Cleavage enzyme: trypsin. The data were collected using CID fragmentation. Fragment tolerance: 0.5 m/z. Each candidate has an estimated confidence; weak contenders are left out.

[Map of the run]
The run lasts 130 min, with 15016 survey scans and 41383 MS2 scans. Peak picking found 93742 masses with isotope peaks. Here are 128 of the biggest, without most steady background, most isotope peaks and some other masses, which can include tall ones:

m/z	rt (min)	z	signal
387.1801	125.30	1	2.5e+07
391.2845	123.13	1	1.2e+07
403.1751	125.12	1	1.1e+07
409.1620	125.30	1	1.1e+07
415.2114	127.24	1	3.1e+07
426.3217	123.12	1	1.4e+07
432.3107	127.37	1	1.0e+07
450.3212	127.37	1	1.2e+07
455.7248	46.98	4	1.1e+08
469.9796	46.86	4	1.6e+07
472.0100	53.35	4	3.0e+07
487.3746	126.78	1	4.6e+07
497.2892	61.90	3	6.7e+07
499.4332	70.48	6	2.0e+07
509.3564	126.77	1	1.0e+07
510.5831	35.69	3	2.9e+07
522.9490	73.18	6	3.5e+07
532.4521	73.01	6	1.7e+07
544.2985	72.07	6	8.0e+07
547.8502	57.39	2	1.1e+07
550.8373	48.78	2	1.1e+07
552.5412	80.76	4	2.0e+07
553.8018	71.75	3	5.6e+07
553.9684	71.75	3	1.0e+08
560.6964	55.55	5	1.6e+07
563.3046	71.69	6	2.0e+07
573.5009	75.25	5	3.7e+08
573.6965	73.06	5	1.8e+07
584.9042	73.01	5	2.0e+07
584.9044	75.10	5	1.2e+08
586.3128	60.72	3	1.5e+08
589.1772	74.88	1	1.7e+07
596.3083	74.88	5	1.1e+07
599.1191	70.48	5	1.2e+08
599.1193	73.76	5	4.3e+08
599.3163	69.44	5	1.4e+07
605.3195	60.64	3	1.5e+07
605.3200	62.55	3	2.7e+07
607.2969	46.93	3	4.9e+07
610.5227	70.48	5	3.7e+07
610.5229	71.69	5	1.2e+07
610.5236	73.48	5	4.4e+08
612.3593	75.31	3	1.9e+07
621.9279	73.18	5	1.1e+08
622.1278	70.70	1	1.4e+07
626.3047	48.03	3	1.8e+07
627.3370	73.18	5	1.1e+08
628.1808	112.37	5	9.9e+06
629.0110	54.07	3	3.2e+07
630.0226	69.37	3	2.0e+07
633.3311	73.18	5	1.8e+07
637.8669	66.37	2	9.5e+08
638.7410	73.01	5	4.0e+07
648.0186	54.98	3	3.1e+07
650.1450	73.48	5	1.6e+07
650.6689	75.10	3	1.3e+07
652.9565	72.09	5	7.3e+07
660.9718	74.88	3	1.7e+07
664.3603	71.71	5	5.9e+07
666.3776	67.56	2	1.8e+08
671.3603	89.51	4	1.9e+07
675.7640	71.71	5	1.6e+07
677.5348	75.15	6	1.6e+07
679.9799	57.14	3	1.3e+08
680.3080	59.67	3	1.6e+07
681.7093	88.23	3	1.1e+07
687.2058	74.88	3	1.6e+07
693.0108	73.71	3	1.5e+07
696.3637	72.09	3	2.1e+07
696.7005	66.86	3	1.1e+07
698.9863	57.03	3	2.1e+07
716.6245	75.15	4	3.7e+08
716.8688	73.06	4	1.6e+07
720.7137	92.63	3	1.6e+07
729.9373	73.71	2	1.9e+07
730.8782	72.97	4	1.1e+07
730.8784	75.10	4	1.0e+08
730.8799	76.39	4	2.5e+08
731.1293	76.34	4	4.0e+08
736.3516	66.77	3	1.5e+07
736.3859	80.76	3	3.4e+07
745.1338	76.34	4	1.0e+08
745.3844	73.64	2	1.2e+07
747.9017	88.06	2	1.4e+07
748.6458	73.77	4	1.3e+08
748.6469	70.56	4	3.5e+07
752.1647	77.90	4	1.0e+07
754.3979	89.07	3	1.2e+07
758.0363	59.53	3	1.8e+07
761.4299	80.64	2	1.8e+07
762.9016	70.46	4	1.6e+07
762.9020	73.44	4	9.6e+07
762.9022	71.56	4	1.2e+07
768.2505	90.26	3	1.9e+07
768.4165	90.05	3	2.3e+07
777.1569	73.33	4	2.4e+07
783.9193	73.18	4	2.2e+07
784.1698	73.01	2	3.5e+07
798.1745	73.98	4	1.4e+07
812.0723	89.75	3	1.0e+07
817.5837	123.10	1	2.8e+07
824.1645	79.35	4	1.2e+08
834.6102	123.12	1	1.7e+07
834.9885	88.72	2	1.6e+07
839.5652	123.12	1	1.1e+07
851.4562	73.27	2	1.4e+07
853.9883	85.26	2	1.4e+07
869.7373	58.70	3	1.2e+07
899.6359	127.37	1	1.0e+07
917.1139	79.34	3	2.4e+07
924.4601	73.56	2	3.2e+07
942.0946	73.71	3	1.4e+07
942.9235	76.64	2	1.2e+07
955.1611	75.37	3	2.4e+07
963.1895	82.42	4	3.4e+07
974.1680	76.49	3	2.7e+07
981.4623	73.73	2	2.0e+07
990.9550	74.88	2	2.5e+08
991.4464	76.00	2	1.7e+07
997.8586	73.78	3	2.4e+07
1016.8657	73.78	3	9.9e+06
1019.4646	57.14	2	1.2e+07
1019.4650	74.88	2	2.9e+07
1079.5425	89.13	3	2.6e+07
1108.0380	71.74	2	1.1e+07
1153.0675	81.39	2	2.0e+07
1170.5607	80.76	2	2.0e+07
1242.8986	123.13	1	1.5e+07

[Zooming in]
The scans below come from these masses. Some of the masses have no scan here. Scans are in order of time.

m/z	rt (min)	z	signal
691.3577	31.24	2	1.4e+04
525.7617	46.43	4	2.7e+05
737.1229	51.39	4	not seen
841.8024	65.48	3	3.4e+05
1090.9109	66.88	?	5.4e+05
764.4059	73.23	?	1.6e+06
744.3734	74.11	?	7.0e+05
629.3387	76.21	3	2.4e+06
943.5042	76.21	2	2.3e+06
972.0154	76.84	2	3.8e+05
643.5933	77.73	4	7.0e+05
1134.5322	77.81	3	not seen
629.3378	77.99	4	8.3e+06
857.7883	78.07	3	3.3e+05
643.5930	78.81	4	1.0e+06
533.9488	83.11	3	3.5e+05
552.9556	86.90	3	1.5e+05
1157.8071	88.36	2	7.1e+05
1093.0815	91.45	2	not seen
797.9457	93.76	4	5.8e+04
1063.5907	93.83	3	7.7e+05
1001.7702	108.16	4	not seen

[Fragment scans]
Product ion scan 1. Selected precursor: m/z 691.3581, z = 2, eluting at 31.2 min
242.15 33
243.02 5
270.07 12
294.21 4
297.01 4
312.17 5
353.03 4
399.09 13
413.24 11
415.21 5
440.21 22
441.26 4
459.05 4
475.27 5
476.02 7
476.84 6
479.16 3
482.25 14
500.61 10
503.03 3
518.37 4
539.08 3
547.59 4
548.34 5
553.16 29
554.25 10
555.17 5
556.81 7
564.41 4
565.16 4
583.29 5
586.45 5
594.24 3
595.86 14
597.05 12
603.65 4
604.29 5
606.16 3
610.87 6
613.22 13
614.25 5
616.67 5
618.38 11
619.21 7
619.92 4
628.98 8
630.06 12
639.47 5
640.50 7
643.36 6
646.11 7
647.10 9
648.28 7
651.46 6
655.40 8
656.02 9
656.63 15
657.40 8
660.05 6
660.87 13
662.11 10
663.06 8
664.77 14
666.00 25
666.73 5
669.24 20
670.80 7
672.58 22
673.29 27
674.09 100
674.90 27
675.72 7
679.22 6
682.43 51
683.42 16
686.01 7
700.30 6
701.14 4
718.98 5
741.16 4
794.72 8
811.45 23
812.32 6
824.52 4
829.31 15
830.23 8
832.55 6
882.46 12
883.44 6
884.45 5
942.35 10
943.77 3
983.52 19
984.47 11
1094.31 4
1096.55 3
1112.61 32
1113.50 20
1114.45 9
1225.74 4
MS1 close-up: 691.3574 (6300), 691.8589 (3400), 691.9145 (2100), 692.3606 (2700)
Interpretation: (cam)-VLETAEEIQHR [fairly high, 85%]
Annotation: a2 = 242.15, b2 = 270.07, y2-H2O = 294.21, y2 = 312.17, b3 = 399.09, y3 = 440.21, y3 isotope = 441.26, b4-H2O = 482.25, y4 = 553.16, y4 isotope = 554.25, y10++ = 613.22, b6 = 700.30, y6 = 811.45, y6 isotope = 812.32, b7 = 829.31, b7 isotope = 830.23, y7 = 882.46, y7 isotope = 883.44, b8 = 942.35, y8 = 983.52, y8 isotope = 984.47, y9 = 1112.61, y9 isotope = 1113.50, y10 = 1225.74

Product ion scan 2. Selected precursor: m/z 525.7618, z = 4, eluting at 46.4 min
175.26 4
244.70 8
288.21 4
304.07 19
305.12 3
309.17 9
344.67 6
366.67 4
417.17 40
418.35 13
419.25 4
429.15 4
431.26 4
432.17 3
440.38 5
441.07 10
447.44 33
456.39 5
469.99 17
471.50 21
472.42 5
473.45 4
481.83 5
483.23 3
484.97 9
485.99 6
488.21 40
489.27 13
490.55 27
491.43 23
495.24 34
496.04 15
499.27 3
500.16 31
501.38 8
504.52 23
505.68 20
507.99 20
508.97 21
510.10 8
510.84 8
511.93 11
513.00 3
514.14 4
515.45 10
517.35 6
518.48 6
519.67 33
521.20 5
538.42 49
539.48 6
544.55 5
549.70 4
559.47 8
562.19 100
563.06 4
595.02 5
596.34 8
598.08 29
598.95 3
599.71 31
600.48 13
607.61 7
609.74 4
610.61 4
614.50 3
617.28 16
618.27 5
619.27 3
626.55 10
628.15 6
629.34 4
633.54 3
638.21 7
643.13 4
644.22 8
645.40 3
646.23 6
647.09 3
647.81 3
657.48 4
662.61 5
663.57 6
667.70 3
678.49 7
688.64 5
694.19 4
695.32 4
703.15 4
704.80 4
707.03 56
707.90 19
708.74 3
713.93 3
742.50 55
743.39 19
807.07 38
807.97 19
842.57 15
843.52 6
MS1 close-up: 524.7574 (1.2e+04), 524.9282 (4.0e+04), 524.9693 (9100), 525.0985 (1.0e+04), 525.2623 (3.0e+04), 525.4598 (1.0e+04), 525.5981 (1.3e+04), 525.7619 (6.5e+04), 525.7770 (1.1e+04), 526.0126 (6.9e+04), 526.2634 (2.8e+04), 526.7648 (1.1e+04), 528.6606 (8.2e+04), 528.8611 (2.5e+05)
Interpretation: no reliable match

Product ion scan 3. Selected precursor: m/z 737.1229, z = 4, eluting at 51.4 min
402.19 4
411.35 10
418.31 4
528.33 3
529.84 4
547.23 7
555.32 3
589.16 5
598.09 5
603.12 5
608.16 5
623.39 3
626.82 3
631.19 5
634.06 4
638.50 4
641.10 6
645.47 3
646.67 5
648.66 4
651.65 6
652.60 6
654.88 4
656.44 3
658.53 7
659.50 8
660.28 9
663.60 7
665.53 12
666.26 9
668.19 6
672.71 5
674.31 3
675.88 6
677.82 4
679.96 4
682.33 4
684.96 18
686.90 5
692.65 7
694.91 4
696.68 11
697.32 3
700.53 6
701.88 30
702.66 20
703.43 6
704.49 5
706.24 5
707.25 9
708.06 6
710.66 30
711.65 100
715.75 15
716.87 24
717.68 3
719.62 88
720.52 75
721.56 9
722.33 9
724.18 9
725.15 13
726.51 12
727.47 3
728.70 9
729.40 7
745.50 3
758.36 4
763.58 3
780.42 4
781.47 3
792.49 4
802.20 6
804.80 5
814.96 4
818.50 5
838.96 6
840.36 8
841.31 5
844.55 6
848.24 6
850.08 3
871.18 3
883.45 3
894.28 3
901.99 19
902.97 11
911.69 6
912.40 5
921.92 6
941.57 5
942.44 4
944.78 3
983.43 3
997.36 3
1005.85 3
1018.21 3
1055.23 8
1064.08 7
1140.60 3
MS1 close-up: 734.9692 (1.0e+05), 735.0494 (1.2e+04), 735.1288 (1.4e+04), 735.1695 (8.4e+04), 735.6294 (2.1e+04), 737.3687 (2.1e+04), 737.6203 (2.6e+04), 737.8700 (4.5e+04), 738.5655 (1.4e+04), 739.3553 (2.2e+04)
Interpretation: ALDHLRN(deam)GVDINTC(cam)NQNGLNGLHLASK [low, 60%]; ALDHLRNGVDINTC(cam)NQNGLN(deam)GLHLASK [very low, 20%]
Annotation (first sequence): b7++ = 411.35, y4 = 418.31, y5 = 555.32, b12++ = 660.28, b18+++ = 665.53, b13-H2O++ = 701.88

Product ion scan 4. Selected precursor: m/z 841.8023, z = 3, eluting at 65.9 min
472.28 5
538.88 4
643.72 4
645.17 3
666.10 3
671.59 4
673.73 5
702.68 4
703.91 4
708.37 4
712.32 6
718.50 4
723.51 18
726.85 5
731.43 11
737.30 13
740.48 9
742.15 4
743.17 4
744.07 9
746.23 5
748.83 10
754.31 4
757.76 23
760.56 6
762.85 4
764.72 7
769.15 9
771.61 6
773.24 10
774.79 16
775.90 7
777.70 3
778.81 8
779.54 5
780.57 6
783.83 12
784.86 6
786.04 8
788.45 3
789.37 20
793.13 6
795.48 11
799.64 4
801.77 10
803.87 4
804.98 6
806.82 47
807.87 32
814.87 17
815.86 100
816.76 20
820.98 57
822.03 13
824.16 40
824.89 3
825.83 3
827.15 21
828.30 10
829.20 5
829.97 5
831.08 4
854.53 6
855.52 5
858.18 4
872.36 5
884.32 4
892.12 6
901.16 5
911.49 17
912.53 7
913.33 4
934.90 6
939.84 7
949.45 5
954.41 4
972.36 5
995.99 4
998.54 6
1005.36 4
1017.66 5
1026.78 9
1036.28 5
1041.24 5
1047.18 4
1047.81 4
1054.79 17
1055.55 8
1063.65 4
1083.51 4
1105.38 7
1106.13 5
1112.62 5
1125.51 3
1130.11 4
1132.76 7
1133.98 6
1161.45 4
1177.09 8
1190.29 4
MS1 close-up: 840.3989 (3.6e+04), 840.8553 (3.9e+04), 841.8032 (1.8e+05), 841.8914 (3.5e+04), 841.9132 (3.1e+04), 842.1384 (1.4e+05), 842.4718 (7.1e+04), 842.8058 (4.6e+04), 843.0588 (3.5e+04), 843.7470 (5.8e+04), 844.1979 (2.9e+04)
Interpretation: EKTLGKDHPAVAATLNNLAVLYGK [fairly high, 90%]
Annotation: b4 = 472.28, b16++ = 824.16, y20++ = 1026.78

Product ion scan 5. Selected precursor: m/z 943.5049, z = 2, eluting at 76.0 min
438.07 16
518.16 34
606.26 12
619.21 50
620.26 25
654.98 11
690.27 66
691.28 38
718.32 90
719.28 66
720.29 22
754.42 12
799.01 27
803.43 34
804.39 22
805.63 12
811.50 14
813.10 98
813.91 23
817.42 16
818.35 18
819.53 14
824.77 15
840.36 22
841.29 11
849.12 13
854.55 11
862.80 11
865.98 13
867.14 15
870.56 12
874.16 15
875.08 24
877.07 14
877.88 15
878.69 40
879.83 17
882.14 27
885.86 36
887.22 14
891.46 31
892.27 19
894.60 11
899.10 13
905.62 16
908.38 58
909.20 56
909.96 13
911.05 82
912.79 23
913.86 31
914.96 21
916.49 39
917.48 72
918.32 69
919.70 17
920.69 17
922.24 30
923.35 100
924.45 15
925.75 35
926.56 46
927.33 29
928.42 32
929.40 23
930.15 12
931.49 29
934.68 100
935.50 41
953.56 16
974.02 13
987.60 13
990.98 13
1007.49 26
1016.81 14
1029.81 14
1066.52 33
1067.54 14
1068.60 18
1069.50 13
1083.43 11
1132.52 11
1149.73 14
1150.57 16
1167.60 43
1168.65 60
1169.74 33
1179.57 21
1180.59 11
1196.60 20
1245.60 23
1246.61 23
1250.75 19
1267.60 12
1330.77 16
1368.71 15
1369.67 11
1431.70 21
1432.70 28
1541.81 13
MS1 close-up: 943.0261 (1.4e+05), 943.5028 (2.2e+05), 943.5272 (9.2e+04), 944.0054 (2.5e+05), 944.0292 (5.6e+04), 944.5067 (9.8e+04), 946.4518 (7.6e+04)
Interpretation: QQVVSVEEALLATGQWK [high, 99%]
Annotation: b4-NH3 = 438.07, y4 = 518.16, y5 = 619.21, y5 isotope = 620.26, y6 = 690.27, y6 isotope = 691.28, y7 = 803.43, y7 isotope = 804.39, y8 = 916.49, p-H2O++ = 934.68, y9 = 987.60, b10 = 1083.43, b11-NH3 = 1179.57, b11-NH3 isotope = 1180.59, b11 = 1196.60, y11 = 1245.60, b12 = 1267.60, b13 = 1368.71, b13 isotope = 1369.67, y13 = 1431.70

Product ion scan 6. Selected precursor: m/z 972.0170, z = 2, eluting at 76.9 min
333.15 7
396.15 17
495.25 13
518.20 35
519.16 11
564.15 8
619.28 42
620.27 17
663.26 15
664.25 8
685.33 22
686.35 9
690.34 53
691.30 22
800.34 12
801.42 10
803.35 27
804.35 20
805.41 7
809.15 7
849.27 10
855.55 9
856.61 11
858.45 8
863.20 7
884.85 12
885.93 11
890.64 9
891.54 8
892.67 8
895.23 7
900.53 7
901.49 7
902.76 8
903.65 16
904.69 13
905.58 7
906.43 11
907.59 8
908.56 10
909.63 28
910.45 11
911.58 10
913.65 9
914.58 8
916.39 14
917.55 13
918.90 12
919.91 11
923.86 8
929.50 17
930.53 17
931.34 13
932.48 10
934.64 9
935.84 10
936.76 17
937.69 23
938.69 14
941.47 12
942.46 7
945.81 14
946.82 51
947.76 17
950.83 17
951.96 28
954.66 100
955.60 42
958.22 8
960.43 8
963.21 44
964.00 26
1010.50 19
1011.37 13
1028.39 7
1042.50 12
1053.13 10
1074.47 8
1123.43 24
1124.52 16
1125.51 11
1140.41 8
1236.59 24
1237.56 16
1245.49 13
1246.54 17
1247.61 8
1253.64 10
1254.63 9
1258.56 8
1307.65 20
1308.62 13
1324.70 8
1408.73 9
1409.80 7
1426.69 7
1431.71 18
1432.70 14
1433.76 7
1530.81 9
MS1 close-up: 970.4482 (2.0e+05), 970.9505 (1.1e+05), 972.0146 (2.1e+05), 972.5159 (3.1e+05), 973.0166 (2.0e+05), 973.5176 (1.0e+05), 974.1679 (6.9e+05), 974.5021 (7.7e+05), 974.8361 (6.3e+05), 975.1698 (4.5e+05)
Interpretation: (cam)-QQVVSVEEALLATGQWK [low, 45%]
Annotation: y2 = 333.15, b3-NH3 = 396.15, b4-NH3 = 495.25, y4 = 518.20, y4 isotope = 519.16, y5 = 619.28, y5 isotope = 620.27, y6 = 690.34, y6 isotope = 691.30, y7 = 803.35, y8 = 916.39, p-H2O++ = 963.21, b9-NH3 = 1010.50, b9-NH3 isotope = 1011.37, b10 = 1140.41, b11-NH3 = 1236.59, b11-NH3 isotope = 1237.56, y11 = 1245.49, b11 = 1253.64, b11 isotope = 1254.63, b12-NH3 = 1307.65, b12-NH3 isotope = 1308.62, b12 = 1324.70, b13-NH3 = 1408.73, b13-NH3 isotope = 1409.80, y13 = 1431.71, y13 isotope = 1432.70, y14 = 1530.81

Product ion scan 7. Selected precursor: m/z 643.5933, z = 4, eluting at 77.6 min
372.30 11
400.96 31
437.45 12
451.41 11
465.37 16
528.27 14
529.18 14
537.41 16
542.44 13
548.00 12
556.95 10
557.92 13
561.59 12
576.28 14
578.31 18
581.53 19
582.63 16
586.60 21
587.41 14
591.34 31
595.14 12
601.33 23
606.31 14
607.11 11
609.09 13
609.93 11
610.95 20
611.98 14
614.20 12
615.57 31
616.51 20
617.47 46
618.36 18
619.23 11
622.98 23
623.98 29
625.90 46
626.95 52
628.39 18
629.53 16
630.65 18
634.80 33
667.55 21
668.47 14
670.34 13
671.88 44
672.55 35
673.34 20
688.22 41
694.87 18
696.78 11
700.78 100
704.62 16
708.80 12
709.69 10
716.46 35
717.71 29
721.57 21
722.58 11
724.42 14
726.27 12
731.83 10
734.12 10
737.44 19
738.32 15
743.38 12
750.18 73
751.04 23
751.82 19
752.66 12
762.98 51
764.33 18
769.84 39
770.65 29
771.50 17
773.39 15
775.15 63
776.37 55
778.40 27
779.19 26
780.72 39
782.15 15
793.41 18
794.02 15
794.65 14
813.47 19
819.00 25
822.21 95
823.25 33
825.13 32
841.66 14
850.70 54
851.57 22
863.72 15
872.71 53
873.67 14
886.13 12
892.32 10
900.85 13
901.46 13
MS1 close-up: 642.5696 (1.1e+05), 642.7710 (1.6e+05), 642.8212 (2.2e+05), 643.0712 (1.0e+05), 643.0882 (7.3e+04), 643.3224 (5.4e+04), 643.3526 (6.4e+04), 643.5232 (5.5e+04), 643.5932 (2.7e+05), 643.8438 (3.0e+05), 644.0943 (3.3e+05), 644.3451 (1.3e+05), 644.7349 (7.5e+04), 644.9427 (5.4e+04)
Interpretation: no reliable match

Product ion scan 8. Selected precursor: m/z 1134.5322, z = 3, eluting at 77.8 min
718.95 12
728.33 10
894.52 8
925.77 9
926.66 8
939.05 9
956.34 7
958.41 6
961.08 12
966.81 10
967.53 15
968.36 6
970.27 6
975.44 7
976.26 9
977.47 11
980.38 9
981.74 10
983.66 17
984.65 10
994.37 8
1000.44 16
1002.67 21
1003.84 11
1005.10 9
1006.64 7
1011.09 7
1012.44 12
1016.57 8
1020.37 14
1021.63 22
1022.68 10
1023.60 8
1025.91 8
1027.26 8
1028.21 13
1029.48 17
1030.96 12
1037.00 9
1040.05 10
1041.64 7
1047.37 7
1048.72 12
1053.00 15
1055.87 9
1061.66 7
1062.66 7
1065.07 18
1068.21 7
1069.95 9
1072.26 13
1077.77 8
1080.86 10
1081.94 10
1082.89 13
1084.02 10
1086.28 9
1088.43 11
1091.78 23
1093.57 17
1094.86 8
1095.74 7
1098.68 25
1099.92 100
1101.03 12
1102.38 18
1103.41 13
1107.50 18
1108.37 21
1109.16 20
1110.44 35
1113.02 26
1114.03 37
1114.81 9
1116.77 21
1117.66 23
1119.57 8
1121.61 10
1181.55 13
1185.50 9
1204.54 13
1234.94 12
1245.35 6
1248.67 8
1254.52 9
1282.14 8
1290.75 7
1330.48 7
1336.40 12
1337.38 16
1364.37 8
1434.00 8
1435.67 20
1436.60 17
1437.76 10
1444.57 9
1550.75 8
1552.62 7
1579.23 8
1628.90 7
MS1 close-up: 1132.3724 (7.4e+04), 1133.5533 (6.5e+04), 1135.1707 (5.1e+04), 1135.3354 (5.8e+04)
Interpretation: NKDVFQC(cam)EVQNVNFQDPASASESIN(deam)FWVK [low, 55%]
Annotation: y7 = 894.52, b15++ = 925.77, b16++ = 983.66, y18++ = 1020.37, y19++ = 1077.77, y9 = 1110.44, y10 = 1181.55, b10 = 1248.67, b22++ = 1254.52, b12-NH3 = 1444.57

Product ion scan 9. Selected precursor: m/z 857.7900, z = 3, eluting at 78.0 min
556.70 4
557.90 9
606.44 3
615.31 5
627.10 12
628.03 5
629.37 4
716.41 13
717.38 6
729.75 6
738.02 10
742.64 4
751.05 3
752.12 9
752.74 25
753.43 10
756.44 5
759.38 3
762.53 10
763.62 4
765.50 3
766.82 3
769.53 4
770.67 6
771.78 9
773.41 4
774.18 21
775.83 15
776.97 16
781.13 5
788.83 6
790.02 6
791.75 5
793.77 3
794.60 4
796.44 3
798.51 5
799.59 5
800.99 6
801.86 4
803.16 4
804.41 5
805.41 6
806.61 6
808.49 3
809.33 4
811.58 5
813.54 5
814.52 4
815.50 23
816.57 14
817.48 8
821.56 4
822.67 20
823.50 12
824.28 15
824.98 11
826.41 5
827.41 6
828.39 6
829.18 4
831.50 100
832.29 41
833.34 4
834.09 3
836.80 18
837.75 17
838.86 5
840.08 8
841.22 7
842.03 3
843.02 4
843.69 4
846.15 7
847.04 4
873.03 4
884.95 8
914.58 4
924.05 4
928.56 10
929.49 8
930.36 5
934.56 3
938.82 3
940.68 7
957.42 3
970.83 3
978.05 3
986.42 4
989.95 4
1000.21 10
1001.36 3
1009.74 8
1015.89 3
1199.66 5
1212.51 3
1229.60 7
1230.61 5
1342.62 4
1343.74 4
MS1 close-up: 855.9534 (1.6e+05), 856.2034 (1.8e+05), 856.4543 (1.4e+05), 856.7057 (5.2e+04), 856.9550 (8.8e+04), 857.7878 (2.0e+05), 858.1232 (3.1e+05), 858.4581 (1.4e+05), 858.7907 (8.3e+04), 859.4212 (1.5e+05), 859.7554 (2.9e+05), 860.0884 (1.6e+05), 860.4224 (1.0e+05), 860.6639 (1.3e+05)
Interpretation: (cam)-VFNHC(cam)LTGSGVIDWLVSNKLVR [very low, 25%]; VFNH(cam)C(cam)LTGSGVIDWLVSNKLVR [very low, 10%]
Annotation (first sequence): y9++ = 557.90, y5 = 629.37, y6 = 716.41, y6 isotope = 717.38, y7 = 815.50, y7 isotope = 816.57, y8 or b16++ = 928.56, b8 = 986.42, y18-H2O++ = 1000.21

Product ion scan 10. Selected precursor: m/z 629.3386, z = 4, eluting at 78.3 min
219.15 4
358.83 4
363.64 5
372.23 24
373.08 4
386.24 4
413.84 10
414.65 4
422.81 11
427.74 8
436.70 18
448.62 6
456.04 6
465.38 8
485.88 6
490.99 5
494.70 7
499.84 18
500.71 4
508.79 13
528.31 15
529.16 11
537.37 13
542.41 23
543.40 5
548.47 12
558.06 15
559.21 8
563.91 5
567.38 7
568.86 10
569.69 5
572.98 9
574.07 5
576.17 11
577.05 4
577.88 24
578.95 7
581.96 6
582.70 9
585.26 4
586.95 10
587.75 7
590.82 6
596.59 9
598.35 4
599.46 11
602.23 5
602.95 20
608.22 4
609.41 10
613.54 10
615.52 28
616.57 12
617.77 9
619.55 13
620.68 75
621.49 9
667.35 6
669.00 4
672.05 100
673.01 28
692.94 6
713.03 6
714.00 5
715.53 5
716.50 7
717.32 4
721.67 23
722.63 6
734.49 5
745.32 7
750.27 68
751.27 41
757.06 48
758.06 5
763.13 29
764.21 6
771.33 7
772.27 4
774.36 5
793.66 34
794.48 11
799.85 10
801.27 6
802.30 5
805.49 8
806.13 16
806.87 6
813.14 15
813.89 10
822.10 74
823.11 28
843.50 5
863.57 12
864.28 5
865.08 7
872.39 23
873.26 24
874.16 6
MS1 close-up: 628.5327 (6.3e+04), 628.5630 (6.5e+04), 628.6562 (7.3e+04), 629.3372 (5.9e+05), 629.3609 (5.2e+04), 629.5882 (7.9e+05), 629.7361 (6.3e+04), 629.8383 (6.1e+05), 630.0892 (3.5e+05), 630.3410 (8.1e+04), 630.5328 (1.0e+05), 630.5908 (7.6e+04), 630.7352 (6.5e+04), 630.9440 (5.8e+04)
Interpretation: VFNHC(cam)LTGSGVIDWLVSNKLVR [high, 99%]
Annotation: a2 = 219.15, b7++ = 436.70, b9++ = 508.79, b10++ = 537.37, y9++ = 558.06, b11++ = 586.95, y10++ = 615.52, y11++ = 672.05, y6 = 716.50, y6 isotope = 717.32, y12++ = 721.67, y13++ = 750.27, y20+++ = 757.06, b6 = 771.33, b6 isotope = 772.27, y14++ = 793.66, y15++ = 822.10, b7 = 872.39

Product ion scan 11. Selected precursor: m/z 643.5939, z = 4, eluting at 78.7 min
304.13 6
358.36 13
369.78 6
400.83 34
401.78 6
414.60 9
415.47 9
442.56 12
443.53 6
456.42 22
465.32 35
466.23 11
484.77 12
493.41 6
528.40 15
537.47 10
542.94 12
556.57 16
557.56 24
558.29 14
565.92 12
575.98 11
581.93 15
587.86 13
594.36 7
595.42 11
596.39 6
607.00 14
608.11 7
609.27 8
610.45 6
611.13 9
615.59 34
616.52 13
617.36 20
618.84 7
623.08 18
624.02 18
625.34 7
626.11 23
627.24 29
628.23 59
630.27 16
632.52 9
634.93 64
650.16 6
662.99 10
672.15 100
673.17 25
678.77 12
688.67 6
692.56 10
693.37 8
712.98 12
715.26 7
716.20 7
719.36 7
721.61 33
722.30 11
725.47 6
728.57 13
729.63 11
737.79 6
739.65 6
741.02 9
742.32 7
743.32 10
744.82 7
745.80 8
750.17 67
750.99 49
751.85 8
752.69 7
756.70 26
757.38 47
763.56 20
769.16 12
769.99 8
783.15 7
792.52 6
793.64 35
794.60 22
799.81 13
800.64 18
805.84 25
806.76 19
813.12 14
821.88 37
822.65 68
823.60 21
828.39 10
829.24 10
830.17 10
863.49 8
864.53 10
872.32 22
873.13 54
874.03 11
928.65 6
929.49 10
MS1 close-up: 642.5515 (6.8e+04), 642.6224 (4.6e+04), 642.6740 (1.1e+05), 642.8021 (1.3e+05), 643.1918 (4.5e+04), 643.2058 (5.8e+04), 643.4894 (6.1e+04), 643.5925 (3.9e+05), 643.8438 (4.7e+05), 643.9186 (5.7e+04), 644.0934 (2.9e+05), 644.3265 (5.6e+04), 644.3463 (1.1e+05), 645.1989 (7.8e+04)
Interpretation: (cam)-VFNHC(cam)LTGSGVIDWLVSNKLVR [low, 45%]; VFNH(cam)C(cam)LTGSGVIDWLVSNKLVR [very low, 30%]
Annotation (first sequence): b2 = 304.13, b5++ = 358.36, b10++ = 565.92, b11++ or y10++ = 615.59, y11++ or b12++ = 672.15, b5 = 715.26, y12++ = 721.61, y13++ = 750.17, y14++ = 793.64, y15++ = 821.88, b6 = 828.39, b7 or y17++ = 929.49

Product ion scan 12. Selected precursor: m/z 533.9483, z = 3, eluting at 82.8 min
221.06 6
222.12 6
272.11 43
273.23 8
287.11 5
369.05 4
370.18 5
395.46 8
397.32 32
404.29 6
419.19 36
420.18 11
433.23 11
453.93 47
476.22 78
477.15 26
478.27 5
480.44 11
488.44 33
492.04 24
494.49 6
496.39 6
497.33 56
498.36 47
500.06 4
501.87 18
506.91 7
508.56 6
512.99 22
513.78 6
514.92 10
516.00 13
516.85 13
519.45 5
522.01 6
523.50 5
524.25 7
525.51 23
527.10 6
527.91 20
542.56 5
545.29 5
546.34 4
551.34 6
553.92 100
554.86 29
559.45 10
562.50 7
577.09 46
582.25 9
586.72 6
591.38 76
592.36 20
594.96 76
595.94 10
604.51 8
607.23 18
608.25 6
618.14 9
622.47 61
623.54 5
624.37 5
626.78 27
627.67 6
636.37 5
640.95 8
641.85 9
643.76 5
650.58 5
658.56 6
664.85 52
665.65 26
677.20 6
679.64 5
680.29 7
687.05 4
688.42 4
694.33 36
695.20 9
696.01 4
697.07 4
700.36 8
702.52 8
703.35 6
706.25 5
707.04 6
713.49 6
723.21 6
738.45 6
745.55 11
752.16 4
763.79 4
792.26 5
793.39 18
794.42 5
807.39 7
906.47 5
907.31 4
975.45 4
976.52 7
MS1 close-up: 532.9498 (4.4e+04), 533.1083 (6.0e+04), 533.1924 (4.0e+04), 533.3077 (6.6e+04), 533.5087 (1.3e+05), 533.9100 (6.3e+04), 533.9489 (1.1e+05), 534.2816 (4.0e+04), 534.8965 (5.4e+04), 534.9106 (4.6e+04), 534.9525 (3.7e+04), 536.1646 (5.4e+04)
Interpretation: HGSALDVLLSMGFPR [high, 99%]
Annotation: y2 = 272.11, b8++ = 397.32, y7++ = 404.29, y3 = 419.19, y3 isotope = 420.18, b9++ = 453.93, y4 = 476.22, y4 isotope = 477.15, b10-H2O++ = 488.44, b10++ = 497.33, p-H2O+++ = 527.91, b11-H2O++ = 553.92, b12-H2O++ = 582.25, b12++ = 591.38, y5 = 607.23, y5 isotope = 608.25, b13++ = 664.85, b7 = 680.29, y6 = 694.33, y6 isotope = 695.20, b8 = 793.39, b8 isotope = 794.42, y7 = 807.39, b9 = 906.47

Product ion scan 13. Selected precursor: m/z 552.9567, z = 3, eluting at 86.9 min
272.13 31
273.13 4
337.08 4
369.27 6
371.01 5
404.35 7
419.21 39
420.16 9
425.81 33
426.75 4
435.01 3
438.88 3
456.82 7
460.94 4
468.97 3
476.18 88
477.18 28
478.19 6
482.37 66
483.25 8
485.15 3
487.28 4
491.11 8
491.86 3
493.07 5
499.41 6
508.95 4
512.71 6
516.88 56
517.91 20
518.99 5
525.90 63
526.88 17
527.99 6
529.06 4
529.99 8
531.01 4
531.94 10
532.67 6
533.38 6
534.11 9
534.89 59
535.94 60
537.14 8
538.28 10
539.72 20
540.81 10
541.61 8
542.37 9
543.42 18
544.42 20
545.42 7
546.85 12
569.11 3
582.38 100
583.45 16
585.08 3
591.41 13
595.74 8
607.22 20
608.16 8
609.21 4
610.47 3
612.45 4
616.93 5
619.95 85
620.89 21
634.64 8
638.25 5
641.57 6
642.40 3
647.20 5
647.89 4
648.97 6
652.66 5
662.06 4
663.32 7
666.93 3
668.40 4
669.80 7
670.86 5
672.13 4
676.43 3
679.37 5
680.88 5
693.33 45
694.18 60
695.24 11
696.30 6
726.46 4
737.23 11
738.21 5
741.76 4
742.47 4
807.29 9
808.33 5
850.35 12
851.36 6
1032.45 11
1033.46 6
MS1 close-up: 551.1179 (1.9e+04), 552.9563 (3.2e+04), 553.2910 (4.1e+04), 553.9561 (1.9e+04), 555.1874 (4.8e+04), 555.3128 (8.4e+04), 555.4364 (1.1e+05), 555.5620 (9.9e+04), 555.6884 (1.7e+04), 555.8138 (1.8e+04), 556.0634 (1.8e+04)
Relative to scan 12, the neutral mass is about 57.03 Da heavier. The peaks in common include scan 12's y2, y3, y4, y5, y6 and y7. Shifted by that mass, divided by the ion's charge: that scan's b7 to 737.23, b8 to 850.35, b8++ to 425.81, b9++ to 482.37, b10++ to 525.90.
Interpretation: (cam)-HGSALDVLLSMGFPR [low, 50%]; H(cam)GSALDVLLSMGFPR [very low, 10%]; HGSALD(cam)VLLSMGFPR [very low, 5%]
Annotation (first sequence): y2 = 272.13, y3 = 419.21, y3 isotope = 420.16, b8++ = 425.81, y4 = 476.18, y4 isotope = 477.18, b9++ = 482.37, b10-H2O++ = 516.88, b10++ = 525.90, p-H2O+++ = 546.85, b11-H2O++ = 582.38, b11++ = 591.41, y5 = 607.22, y5 isotope = 608.16, b12++ = 619.95, b6 = 638.25, b13++ = 693.33, y6 = 694.18, y6 isotope = 695.24, b7 = 737.23, b7 isotope = 738.21, b14++ = 741.76, y7 = 807.29, y7 isotope = 808.33, b8 = 850.35, b8 isotope = 851.36, b10-H2O = 1032.45, b10-H2O isotope = 1033.46

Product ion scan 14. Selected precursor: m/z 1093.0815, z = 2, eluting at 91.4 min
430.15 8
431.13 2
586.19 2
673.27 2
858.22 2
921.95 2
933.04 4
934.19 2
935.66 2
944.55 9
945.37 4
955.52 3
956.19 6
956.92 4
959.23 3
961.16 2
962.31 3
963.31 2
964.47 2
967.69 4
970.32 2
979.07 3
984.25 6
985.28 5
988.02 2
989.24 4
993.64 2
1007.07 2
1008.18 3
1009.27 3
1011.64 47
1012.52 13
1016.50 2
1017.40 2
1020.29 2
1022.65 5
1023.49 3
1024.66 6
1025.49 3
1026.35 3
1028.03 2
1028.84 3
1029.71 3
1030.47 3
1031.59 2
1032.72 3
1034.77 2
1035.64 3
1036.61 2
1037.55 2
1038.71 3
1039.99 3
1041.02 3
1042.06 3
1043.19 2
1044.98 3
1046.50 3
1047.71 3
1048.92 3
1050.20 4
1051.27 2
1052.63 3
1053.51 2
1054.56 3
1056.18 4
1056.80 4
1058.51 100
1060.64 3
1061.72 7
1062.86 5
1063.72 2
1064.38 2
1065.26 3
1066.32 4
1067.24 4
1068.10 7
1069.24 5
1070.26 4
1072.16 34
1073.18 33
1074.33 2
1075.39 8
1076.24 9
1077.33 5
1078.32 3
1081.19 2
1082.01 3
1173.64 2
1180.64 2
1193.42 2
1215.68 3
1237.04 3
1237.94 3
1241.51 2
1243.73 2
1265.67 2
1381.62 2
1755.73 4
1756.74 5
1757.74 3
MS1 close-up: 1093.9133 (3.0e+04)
Interpretation: (cam)-IGNILDLC(cam)TALSALSGVPADK [very low, 25%]
Annotation: y4 = 430.15, y4 isotope = 431.13, y6 = 586.19, y7 = 673.27, y10 = 944.55, y10 isotope = 945.37, b11 = 1241.51, b13-H2O = 1381.62, b17 = 1755.73, b17 isotope = 1756.74

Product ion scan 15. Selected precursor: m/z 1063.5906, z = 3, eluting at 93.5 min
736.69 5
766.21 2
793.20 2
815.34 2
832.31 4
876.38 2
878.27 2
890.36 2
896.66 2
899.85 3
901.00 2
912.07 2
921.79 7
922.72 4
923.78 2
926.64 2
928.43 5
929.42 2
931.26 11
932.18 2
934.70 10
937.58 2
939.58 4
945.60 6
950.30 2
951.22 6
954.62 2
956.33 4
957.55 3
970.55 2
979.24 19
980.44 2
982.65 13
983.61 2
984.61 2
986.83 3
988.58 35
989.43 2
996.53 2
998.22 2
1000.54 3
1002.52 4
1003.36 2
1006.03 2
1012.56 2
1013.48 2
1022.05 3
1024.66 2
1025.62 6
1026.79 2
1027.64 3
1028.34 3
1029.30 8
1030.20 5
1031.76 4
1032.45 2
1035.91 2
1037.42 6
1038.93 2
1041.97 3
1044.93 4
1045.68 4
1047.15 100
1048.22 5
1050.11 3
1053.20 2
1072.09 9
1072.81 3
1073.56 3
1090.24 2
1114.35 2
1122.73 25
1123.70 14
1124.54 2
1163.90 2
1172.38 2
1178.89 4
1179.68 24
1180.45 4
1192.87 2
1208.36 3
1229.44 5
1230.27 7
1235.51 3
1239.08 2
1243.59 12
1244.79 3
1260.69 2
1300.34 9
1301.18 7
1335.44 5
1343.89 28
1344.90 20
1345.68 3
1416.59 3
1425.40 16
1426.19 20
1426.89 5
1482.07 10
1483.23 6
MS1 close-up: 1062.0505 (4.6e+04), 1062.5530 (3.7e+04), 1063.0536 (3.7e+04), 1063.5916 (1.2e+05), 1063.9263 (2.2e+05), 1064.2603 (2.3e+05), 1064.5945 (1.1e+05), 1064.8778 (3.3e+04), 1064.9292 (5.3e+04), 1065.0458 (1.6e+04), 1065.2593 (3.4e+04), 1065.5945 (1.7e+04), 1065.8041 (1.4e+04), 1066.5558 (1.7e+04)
Interpretation: LLLYSNQLTSVDSGLLSNLGALTELRLER [high, 99%]
Annotation: b8 = 945.60, y18++ = 979.24, y27+++ = 988.58, y20++ = 1072.09, y21++ = 1122.73, y23++ or b24-H2O++ = 1243.59, y24++ = 1300.34, y25++ = 1343.89, y26++ = 1425.40, y27++ = 1482.07

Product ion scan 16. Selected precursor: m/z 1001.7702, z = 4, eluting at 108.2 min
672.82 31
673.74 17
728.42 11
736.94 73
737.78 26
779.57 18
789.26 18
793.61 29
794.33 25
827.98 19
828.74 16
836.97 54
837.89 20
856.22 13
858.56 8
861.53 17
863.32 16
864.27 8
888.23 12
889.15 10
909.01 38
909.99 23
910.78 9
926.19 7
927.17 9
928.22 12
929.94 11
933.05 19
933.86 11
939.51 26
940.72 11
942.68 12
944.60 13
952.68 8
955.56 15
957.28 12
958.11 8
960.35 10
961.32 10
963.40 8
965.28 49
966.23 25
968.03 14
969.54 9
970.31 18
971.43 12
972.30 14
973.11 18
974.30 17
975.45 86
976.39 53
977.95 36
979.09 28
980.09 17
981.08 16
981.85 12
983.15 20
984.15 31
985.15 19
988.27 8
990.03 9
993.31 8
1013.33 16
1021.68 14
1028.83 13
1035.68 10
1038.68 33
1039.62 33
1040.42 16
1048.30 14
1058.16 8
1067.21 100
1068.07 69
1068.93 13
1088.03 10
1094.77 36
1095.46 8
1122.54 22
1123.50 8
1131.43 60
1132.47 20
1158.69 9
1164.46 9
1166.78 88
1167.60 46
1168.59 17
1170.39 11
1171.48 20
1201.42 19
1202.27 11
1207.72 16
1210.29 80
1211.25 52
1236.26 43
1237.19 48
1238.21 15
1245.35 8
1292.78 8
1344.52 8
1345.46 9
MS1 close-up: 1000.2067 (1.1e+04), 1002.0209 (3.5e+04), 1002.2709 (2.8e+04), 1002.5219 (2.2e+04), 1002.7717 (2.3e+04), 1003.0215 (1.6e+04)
Interpretation: (ac)-ASALEQFVNSVRQLSAQGQMTQLC(cam)ELINKSGELLAK [high, 99%]
Annotation: b12++ = 672.82, b13++ = 736.94, b7 = 789.26, b14++ = 793.61, b15++ = 836.97, y15++ = 858.56, y16++ = 909.01, b18++ = 965.28, y18++ = 1038.68, y28+++ = 1039.62, y19++ = 1067.21, b20++ = 1094.77, y20++ = 1131.43, y21++ = 1166.78, y22++ = 1210.29, y33+++ = 1245.35

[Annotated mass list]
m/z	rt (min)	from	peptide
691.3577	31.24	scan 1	(cam)-VLETAEEIQHR
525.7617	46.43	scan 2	unknown
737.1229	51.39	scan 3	ALDHLRN(deam)GVDINTC(cam)NQNGLNGLHLASK (uncertain)
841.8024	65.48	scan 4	EKTLGKDHPAVAATLNNLAVLYGK
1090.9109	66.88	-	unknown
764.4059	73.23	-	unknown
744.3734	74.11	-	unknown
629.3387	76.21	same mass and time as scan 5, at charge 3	QQVVSVEEALLATGQWK
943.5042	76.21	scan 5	QQVVSVEEALLATGQWK
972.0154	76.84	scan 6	(cam)-QQVVSVEEALLATGQWK (only a guess)
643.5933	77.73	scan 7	unknown
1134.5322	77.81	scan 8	NKDVFQC(cam)EVQNVNFQDPASASESIN(deam)FWVK (uncertain)
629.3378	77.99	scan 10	VFNHC(cam)LTGSGVIDWLVSNKLVR
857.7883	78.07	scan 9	(cam)-VFNHC(cam)LTGSGVIDWLVSNKLVR (only a guess)
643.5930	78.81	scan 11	(cam)-VFNHC(cam)LTGSGVIDWLVSNKLVR (only a guess)
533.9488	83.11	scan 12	HGSALDVLLSMGFPR
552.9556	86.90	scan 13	(cam)-HGSALDVLLSMGFPR (uncertain)
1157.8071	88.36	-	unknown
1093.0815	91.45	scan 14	(cam)-IGNILDLC(cam)TALSALSGVPADK (only a guess)
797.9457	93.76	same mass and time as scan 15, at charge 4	LLLYSNQLTSVDSGLLSNLGALTELRLER
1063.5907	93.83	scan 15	LLLYSNQLTSVDSGLLSNLGALTELRLER
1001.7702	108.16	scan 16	(ac)-ASALEQFVNSVRQLSAQGQMTQLC(cam)ELINKSGELLAK